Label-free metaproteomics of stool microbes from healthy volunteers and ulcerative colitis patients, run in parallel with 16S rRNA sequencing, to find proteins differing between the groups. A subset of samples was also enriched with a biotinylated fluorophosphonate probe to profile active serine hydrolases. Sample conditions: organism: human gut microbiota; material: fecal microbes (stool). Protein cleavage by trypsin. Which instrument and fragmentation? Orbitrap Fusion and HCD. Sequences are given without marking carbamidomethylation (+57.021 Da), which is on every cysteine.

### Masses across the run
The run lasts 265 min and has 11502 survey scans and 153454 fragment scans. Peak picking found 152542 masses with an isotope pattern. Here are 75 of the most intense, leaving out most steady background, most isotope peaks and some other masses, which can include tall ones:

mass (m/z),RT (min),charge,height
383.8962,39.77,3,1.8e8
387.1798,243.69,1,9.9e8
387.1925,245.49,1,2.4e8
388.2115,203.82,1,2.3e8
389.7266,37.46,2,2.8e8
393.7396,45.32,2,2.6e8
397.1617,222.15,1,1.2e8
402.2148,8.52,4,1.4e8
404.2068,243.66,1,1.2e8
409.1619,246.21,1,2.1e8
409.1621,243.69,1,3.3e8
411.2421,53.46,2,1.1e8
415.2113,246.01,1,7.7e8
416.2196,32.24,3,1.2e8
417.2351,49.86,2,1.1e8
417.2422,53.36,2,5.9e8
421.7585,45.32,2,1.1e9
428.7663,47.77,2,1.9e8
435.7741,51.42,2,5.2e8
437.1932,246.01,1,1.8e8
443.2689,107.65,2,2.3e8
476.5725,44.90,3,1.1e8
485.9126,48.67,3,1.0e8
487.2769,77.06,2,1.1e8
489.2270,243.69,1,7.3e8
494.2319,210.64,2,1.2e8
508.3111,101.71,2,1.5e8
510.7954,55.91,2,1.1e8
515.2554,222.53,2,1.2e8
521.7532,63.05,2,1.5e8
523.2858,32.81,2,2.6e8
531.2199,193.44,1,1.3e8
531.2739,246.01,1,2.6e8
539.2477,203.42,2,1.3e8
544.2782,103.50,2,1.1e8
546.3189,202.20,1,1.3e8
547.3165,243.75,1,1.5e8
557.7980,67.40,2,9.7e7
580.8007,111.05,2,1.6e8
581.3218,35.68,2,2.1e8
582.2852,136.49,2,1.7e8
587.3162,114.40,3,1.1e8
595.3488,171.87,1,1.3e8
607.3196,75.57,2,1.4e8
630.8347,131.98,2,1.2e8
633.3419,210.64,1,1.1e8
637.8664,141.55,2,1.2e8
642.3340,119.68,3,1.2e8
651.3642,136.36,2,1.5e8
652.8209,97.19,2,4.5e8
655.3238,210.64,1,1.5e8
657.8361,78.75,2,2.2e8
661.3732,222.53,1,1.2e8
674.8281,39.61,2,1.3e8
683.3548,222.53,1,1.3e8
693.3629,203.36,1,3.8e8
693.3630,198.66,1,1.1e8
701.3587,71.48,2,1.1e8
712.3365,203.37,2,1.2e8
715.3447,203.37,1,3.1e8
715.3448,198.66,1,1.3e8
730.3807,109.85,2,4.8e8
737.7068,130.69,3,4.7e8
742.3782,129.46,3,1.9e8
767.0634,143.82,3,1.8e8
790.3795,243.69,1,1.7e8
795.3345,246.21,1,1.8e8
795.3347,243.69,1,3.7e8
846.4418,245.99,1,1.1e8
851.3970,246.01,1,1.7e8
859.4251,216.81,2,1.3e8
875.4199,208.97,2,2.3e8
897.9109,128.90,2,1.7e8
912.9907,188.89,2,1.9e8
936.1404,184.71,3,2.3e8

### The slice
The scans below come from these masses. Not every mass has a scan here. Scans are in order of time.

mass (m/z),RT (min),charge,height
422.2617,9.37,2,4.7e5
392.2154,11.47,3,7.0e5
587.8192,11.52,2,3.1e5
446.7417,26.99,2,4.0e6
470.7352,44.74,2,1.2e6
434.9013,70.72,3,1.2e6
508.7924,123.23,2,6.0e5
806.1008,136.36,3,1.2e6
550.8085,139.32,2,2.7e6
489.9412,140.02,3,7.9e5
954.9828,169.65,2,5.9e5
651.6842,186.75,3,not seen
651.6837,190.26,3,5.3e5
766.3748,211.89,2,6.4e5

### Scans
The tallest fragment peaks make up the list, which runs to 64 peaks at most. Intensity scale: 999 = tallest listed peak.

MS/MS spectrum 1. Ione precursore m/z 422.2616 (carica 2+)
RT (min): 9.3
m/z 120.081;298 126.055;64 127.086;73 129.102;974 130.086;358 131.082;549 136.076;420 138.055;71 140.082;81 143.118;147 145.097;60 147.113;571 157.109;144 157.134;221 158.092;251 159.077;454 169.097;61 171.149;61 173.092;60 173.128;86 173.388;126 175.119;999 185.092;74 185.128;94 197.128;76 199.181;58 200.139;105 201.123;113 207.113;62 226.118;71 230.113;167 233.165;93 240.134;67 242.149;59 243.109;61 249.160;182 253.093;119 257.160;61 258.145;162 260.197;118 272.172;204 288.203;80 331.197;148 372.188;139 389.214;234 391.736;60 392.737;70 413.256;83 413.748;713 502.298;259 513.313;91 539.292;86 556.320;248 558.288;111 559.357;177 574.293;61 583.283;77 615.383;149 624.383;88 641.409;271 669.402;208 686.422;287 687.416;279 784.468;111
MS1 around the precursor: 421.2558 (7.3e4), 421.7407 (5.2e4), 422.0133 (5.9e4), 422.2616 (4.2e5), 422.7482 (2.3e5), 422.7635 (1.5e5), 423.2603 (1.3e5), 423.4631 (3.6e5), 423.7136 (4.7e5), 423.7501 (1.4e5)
Peak annotations:
- y1, 175.119
- y2, 288.203
- y5, 559.357
- y6, 687.416
- b5, 556.320
- b6, 669.402
- y1-H2O, 157.109
- y1-NH3, 158.092
- b5-NH3, 539.292
- a6, 641.409
- parent-H2O(2+), 413.256
- parent-NH3(2+), 413.748
Best candidate: RQTLGLR
Probability: 95%
Runners-up: -

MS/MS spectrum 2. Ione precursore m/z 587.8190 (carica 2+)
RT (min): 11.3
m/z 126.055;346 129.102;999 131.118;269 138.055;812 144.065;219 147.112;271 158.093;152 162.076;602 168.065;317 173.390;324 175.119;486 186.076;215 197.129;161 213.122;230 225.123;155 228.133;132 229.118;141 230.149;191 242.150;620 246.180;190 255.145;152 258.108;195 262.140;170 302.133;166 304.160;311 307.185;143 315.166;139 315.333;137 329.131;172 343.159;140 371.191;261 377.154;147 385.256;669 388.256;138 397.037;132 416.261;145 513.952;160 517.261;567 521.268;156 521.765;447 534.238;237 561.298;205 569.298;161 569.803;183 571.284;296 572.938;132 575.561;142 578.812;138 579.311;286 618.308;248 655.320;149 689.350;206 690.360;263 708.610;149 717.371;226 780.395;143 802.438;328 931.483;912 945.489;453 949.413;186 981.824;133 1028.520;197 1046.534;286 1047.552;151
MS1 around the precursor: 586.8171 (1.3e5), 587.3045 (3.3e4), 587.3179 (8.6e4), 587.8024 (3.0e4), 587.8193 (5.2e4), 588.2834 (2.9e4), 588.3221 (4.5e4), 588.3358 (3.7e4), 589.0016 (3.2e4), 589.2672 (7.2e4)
Peak annotations:
- y1, 147.112
- y5, 517.261
- y6, 618.308
- y7, 717.371
- y9, 945.489
- y10, 1046.534
- b2, 230.149
- b10, 1028.520
- y1-H2O, 129.102
- b2-NH3, 213.122
- parent-H2O(2+), 578.812
Best candidate: KTDLVTPEGSK
Probability: 99%
Runners-up: -

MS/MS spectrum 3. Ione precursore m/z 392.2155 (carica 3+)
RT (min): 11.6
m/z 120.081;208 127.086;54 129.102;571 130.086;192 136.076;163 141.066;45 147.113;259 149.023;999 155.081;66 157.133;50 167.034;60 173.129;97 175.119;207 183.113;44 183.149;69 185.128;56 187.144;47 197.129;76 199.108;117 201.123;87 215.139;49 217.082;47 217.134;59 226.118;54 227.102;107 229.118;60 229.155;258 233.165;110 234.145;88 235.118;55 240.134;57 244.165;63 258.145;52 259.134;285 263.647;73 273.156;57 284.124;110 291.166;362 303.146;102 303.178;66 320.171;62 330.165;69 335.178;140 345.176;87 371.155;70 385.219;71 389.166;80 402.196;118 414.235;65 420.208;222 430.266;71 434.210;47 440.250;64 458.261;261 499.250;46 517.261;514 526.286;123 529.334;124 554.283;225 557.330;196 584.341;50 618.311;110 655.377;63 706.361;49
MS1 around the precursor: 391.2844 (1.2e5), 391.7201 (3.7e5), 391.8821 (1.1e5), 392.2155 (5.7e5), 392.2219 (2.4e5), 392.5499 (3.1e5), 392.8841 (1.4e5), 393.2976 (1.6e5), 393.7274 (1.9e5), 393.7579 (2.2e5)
Same neutral mass as scan 2, in a different charge state and at about the same time. Shared peaks include scan 2's y1, y5 and y6.
Peak annotations:
- y1, 147.113
- y2, 234.145
- y3, 291.166
- y4, 420.208
- y5, 517.261
- y5(2+), 259.134
- y6, 618.311
- b3, 345.176
- b4, 458.261
- b5, 557.330
- y1-H2O, 129.102
- y1-NH3, 130.086
- y3-H2O, 273.156
- y4-H2O, 402.196
- y5-H2O, 499.250
- b4-H2O, 440.250
- a4, 430.266
- a5, 529.334
- PEG internal, 284.124
- TDL internal, 330.165
- PEGS internal, 371.155
Best candidate: KTDLVTPEGSK
Probability: 99%
Runners-up: -

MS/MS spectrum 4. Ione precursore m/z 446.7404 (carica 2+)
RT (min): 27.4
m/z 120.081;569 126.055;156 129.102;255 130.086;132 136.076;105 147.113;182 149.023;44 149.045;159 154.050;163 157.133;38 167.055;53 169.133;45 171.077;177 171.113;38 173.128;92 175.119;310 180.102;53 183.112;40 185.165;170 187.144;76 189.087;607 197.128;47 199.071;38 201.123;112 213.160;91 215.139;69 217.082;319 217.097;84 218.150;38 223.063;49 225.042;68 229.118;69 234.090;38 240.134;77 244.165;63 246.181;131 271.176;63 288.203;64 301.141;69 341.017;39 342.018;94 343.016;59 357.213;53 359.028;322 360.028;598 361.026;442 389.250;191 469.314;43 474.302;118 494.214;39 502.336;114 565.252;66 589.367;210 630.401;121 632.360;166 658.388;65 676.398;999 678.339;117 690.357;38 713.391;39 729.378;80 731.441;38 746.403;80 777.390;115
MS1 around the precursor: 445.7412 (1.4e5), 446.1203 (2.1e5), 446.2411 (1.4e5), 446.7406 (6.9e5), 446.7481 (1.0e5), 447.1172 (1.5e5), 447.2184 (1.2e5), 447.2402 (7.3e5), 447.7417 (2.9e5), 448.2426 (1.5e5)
Peak annotations:
- y1, 175.119
- y2, 288.203
- y3, 389.250
- y4, 502.336
- y5, 589.367
- y6, 676.398
- b2, 217.082
- y2-NH3, 271.176
- y6-H2O, 658.388
- b2-H2O, 199.071
- a2, 189.087
Best candidate: SESSLTLR
Probability: 99%
Runners-up: -

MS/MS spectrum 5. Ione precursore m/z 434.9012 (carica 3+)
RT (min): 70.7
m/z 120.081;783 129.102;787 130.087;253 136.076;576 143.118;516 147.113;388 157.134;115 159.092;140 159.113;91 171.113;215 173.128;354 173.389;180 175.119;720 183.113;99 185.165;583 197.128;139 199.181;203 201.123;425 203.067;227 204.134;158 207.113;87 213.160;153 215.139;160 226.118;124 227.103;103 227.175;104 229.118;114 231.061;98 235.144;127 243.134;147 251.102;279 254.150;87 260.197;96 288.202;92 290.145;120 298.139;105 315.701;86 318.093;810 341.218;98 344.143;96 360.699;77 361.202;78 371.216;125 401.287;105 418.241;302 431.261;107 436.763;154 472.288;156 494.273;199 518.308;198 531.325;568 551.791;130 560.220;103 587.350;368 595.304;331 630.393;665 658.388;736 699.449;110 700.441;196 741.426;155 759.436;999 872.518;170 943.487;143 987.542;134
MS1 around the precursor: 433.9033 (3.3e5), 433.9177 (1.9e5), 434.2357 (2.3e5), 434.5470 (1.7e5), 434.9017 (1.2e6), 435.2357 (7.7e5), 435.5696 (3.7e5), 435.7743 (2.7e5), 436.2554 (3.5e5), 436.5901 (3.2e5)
Peak annotations:
- y1, 175.119
- y2, 290.145
- y3, 418.241
- y4, 531.325
- y5, 630.393
- y5(2+), 315.701
- y6, 759.436
- y7, 872.518
- y7(2+), 436.763
- y8, 987.542
- y8(2+), 494.273
- y9(2+), 551.791
- y10(2+), 595.304
- b2, 201.123
- y6-H2O, 741.426
- y6-H2O(2+), 371.216
- b2-H2O, 183.113
- b3-H2O, 298.139
- a2, 173.128
- SDD internal, 318.093
- DDI internal, 344.143
Best candidate: LSDDIEVLKDR
Probability: 99%
Runners-up: -

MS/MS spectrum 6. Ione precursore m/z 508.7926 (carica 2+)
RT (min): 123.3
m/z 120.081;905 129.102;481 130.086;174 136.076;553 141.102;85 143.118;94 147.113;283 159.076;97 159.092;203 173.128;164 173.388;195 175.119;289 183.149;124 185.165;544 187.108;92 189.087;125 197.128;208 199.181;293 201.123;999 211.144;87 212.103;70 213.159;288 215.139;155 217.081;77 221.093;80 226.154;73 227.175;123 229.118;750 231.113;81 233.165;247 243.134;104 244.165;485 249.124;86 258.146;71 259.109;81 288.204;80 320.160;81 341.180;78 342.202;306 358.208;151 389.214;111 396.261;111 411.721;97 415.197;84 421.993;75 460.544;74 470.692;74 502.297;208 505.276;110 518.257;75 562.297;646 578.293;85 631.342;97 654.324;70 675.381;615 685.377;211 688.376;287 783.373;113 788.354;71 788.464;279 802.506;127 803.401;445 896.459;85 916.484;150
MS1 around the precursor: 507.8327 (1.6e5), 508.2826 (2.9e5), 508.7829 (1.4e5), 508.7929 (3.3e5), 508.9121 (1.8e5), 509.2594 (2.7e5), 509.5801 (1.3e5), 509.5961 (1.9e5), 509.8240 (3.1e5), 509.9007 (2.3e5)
Peak annotations:
- y1, 147.113
- y2, 244.165
- y3, 358.208
- y4, 505.276
- y5, 562.297
- y6, 675.381
- y7, 788.464
- b2, 229.118
- b3, 342.202
- y1-H2O, 129.102
- y1-NH3, 130.086
- y2-H2O, 226.154
- y3-NH3, 341.180
- a2, 201.123
- IL-CO internal, 199.181
- NP internal, 212.103
- IL internal, 227.175
- imm. F, 120.081
Best candidate: DILIGFNPK
Probability: 50%
Runners-up: DLLIGFNPK [50%]
I/L variants: identical fragment masses.

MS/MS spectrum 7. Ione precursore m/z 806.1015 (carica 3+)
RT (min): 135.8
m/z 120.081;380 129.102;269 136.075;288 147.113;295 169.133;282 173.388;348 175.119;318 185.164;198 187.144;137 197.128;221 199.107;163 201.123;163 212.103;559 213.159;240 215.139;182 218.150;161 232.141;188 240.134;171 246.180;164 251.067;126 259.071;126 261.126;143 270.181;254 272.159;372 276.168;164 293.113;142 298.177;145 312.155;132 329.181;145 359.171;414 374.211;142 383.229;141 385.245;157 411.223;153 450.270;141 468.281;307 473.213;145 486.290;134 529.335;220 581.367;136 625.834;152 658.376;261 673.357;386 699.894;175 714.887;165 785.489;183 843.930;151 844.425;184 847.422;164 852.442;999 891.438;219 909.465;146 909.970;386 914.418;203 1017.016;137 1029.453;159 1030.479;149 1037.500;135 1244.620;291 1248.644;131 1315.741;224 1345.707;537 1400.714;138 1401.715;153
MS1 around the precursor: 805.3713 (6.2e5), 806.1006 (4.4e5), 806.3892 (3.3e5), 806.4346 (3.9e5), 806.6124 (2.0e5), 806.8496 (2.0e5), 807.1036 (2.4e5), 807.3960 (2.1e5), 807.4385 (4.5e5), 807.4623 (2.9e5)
Peak annotations: no ion series assigned
Best candidate: not identified

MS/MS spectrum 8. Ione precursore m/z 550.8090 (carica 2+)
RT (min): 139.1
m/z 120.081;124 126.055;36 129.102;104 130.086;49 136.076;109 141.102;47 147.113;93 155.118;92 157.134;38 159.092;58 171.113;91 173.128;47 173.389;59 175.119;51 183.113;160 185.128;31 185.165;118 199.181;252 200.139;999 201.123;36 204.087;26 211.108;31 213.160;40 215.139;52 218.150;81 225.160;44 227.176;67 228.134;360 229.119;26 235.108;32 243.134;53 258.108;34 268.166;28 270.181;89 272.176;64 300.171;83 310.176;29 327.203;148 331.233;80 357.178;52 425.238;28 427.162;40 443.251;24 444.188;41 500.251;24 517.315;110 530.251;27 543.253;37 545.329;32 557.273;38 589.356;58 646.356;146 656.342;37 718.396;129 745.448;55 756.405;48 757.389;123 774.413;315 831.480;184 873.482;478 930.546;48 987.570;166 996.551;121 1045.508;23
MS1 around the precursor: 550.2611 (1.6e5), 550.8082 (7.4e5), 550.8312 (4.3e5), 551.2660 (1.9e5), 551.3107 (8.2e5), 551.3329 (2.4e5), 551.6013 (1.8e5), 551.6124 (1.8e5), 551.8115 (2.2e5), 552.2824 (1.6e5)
Peak annotations:
- y1, 147.113
- y2, 218.150
- y3, 331.233
- y4, 517.315
- y5, 646.356
- y6, 774.413
- y7, 873.482
- b2, 228.134
- b3, 327.203
- y1-H2O, 129.102
- y1-NH3, 130.086
- y2-NH3, 201.123
- y6-H2O, 756.405
- y6-NH3, 757.389
- b2-NH3, 211.108
- b3-NH3, 310.176
- a2, 200.139
- LA-CO internal, 157.134
- LA internal, 185.128
- LV-CO internal, 185.165
- LV internal, 213.160
- QE internal, 258.108
- WL-CO internal, 272.176
- WL internal, 300.171
- VQE internal, 357.178
- QEW internal, 444.188
- EWLA internal, 500.251
- VQEW internal, 543.253
- QEWL internal, 557.273
- imm. W, 159.092
Best candidate: NLVQEWLAK
Probability: 99%
Runners-up: -

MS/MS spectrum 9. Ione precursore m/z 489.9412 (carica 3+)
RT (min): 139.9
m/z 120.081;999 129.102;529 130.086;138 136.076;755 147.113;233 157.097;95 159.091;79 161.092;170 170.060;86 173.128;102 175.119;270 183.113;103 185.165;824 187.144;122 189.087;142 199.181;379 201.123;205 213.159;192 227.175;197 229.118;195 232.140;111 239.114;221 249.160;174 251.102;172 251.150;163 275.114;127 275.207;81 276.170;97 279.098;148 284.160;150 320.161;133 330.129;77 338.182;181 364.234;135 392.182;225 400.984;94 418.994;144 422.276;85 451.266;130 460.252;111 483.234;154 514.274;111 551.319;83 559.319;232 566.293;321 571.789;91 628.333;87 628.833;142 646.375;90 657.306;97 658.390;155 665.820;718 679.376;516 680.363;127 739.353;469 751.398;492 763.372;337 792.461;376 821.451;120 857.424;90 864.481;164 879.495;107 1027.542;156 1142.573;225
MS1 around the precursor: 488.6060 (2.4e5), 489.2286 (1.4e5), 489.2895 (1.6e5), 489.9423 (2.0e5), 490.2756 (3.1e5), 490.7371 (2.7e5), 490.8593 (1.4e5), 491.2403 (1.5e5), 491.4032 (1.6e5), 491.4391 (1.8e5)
Peak annotations:
- y1, 147.113
- y2, 275.207
- y3, 422.276
- y4, 551.319
- y5, 680.363
- y6, 751.398
- y7, 864.481
- y8, 1027.542
- y8(2+), 514.274
- y9, 1142.573
- y9(2+), 571.789
- y10(2+), 628.333
- b2, 213.159
- y1-H2O, 129.102
- y1-NH3, 130.086
- a2, 185.165
- AEE internal, 330.129
- IDY internal, 392.182
- imm. F, 120.081
- imm. Y, 136.076
Best candidate: IVIDYLAEEFKK
Probability: 99%
Runners-up: -

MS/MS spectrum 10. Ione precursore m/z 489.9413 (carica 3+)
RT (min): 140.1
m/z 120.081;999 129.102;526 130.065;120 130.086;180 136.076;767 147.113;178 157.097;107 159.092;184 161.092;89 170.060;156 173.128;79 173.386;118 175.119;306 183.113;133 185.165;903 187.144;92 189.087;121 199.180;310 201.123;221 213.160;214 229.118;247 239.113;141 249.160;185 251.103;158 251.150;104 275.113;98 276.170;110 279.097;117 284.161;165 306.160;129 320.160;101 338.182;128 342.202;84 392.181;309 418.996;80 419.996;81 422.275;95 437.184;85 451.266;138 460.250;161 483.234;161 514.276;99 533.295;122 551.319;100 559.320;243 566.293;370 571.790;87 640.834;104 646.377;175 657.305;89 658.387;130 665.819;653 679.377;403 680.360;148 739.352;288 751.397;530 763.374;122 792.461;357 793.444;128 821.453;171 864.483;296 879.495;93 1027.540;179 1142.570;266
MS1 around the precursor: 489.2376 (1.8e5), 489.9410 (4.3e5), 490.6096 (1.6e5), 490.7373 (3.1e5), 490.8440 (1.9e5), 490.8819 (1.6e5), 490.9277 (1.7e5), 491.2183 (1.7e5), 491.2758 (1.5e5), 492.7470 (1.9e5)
Same precursor as scan 9 and at about the same time. The peaks in common include scan 9's y4, y5, y6, y7, y8, y8(2+), y9 and y9(2+).
Peak annotations:
- y1, 147.113
- y3, 422.275
- y4, 551.319
- y5, 680.360
- y6, 751.397
- y7, 864.483
- y8, 1027.540
- y8(2+), 514.276
- y9, 1142.570
- y9(2+), 571.790
- b2, 213.160
- y1-H2O, 129.102
- y1-NH3, 130.086
- a2, 185.165
- IDY internal, 392.181
- imm. F, 120.081
- imm. Y, 136.076
Best candidate: IVIDYLAEEFKK
Probability: 99%
Runners-up: -

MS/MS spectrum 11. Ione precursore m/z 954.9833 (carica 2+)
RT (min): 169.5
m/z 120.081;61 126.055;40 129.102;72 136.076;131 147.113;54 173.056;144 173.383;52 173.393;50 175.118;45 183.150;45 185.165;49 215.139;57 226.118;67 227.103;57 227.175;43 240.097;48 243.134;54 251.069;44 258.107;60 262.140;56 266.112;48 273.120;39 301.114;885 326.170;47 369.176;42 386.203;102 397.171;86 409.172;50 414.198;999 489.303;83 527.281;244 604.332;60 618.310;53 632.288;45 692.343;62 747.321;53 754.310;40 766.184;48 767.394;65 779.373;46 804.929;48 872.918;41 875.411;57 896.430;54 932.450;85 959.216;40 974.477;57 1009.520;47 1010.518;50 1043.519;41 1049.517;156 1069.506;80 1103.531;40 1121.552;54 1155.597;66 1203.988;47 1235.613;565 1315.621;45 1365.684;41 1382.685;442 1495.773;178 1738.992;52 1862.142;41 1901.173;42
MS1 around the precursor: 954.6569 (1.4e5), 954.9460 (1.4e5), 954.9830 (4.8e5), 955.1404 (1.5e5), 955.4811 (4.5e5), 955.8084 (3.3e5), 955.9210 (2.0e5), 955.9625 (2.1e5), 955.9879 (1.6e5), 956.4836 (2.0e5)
Peak annotations:
- y1, 147.113
- y2, 262.140
- y4, 489.303
- y5, 604.332
- y6, 767.394
- y7, 896.430
- y8, 1009.520
- y10, 1235.613
- y10(2+), 618.310
- y11, 1382.685
- y12, 1495.773
- y13(2+), 804.929
- b1, 173.056
- b2, 301.114
- b3, 414.198
- b4, 527.281
- y1-H2O, 129.102
- b3-NH3, 397.171
- b14-H2O(2+), 872.918
- a2, 273.120
- a3, 386.203
- EI-CO internal, 215.139
- PE internal, 227.103
- LI internal, 227.175
- EI internal, 243.134
- PEIEY internal, 632.288
- PEIEYD internal, 747.321
- imm. F, 120.081
- imm. Y, 136.076
- y8 isotope, 1010.518
Best candidate: (carb)-EQLIFPEIEYDKVDK
Probability: 90%
Runners-up: -

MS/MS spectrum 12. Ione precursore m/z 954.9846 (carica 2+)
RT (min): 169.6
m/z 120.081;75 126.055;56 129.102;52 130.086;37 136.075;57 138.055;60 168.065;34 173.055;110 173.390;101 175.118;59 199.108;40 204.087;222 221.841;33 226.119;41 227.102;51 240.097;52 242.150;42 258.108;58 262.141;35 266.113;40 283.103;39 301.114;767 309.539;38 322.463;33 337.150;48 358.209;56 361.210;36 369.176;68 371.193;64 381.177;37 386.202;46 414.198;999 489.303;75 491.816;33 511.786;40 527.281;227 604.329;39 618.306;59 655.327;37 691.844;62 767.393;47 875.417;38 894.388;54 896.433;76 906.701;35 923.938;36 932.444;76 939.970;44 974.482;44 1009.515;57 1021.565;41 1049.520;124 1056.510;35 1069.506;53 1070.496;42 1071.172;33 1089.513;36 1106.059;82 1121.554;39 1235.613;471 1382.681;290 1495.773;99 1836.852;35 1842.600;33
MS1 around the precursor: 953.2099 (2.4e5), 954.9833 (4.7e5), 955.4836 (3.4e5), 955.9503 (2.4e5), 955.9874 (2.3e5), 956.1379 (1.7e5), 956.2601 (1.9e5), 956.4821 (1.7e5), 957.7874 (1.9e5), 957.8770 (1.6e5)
Same precursor as scan 11 and at about the same time. Recurring here: that scan's y5, y6, y7, y8, y10, y10(2+), y11 and y12.
Peak annotations:
- y2, 262.141
- y3, 361.210
- y4, 489.303
- y5, 604.329
- y6, 767.393
- y7, 896.433
- y8, 1009.515
- y10, 1235.613
- y10(2+), 618.306
- y11, 1382.681
- y11(2+), 691.844
- y12, 1495.773
- b1, 173.055
- b2, 301.114
- b3, 414.198
- b4, 527.281
- y1-H2O, 129.102
- y1-NH3, 130.086
- b2-H2O, 283.103
- a3, 386.202
- PE-CO internal, 199.108
- PE internal, 227.102
- QL internal, 242.150
- IFP internal, 358.209
- imm. F, 120.081
- imm. Y, 136.075
Best candidate: (carb)-EQLIFPEIEYDKVDK
Probability: 90%
Runners-up: -

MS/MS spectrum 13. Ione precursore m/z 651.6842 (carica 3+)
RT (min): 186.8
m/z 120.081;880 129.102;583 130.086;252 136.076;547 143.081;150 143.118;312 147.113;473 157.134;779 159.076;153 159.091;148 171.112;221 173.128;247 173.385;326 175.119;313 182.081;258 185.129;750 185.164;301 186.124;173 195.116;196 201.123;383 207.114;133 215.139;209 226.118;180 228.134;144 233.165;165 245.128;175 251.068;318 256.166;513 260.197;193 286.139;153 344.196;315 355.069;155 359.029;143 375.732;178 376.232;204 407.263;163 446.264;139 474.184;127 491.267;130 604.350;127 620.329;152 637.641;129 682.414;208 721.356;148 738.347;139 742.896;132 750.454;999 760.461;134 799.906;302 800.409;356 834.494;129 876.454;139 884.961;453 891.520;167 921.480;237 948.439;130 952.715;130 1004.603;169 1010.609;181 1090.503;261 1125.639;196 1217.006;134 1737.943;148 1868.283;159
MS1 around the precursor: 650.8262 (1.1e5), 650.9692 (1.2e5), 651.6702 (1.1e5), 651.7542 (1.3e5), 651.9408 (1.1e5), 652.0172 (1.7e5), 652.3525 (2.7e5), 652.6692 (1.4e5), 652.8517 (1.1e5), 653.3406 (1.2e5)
Peak annotations:
- y1, 147.113
- y2, 260.197
- y3, 407.263
- y6, 750.454
- y6(2+), 375.732
- y8, 1010.609
- y9, 1125.639
- y13(2+), 799.906
- y15(2+), 884.961
- b2, 185.129
- b3, 256.166
- b10, 1090.503
- y1-H2O, 129.102
- y1-NH3, 130.086
- y15-NH3(2+), 876.454
- a2, 157.134
- AA internal, 143.081
- AV-CO internal, 143.118
- AV internal, 171.112
- PF internal, 245.128
- AVD internal, 286.139
- PFV internal, 344.196
- DDDK internal, 474.184
- PFVF internal, 491.267
- PFVFI internal, 604.350
- imm. F, 120.081
- y13(2+) isotope, 800.409
Best candidate: LAAVDDDKDFIPFVFIK
Probability: 99%
Runners-up: -

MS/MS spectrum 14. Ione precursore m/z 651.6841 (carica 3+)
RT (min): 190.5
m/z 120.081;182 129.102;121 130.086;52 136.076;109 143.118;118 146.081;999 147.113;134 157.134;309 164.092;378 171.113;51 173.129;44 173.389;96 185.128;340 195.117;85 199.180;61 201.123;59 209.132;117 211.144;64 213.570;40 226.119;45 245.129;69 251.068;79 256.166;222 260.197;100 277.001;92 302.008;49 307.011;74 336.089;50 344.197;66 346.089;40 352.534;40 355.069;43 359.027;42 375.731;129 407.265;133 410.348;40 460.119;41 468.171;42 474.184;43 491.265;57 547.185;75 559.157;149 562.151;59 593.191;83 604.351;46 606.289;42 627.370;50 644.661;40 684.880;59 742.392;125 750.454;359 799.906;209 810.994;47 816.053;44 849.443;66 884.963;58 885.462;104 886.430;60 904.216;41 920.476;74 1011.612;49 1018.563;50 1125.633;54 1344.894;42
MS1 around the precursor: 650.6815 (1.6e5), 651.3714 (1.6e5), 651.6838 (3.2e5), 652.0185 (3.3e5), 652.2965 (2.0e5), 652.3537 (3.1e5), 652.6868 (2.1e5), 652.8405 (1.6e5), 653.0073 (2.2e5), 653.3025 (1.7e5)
The same precursor as scan 13, but 4 min later. The peaks in common include scan 13's y1, y2, y3, y6, y6(2+), y9, y13(2+) and y15(2+).
Peak annotations:
- y1, 147.113
- y2, 260.197
- y3, 407.265
- y6, 750.454
- y6(2+), 375.731
- y9, 1125.633
- y10(2+), 627.370
- y11(2+), 684.880
- y12(2+), 742.392
- y13(2+), 799.906
- y14(2+), 849.443
- y15(2+), 884.963
- y16(2+), 920.476
- b2, 185.128
- b3, 256.166
- y1-H2O, 129.102
- y1-NH3, 130.086
- a2, 157.134
- PFV internal, 344.197
- DDD internal, 346.089
- DDDK internal, 474.184
- PFVF internal, 491.265
- PFVFI internal, 604.351
- imm. F, 120.081
- y15(2+) isotope, 885.462
Best candidate: LAAVDDDKDFIPFVFIK
Probability: 99%
Runners-up: -

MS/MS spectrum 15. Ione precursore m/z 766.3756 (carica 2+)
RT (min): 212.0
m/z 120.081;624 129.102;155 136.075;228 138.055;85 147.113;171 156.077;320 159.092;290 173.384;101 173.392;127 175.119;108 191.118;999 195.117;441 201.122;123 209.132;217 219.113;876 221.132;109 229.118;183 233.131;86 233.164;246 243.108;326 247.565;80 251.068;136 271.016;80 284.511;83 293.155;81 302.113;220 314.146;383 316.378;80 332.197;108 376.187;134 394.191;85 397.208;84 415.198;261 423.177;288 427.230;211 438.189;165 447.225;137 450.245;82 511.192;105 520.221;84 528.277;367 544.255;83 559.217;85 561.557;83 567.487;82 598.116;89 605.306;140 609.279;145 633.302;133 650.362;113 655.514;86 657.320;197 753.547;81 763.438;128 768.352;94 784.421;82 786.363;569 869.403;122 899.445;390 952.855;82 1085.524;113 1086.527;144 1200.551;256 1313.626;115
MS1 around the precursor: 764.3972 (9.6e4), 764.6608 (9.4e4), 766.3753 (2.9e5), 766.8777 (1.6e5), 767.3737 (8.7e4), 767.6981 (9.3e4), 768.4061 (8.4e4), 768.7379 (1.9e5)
Peak annotations:
- y1, 156.077
- y2, 243.108
- y3, 314.146
- y4, 427.230
- y5, 528.277
- y6, 657.320
- y7, 786.363
- y8, 899.445
- y9, 1085.524
- y10, 1200.551
- y11, 1313.626
- b2, 219.113
- b3, 332.197
- b4, 447.225
- b5, 633.302
- y7-H2O, 768.352
- a2, 191.118
- a5, 605.306
- ID-CO internal, 201.122
- ID internal, 229.118
- DW internal, 302.113
- FID internal, 376.187
- IDW internal, 415.198
- imm. F, 120.081
- imm. W, 159.092
- y9 isotope, 1086.527
Best candidate: AFIDWIEETIASH
Probability: 99%
Runners-up: -

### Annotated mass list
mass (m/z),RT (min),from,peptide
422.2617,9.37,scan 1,RQTLGLR
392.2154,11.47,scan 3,KTDLVTPEGSK
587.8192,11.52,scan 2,KTDLVTPEGSK
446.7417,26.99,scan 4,SESSLTLR
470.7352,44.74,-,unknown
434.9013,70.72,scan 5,LSDDIEVLKDR
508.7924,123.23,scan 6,DILIGFNPK (I or L uncertain)
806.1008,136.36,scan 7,unknown
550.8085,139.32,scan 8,NLVQEWLAK
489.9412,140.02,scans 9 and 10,IVIDYLAEEFKK
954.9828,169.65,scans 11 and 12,(carb)-EQLIFPEIEYDKVDK
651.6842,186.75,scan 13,LAAVDDDKDFIPFVFIK
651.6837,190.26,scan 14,LAAVDDDKDFIPFVFIK
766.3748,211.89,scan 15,AFIDWIEETIASH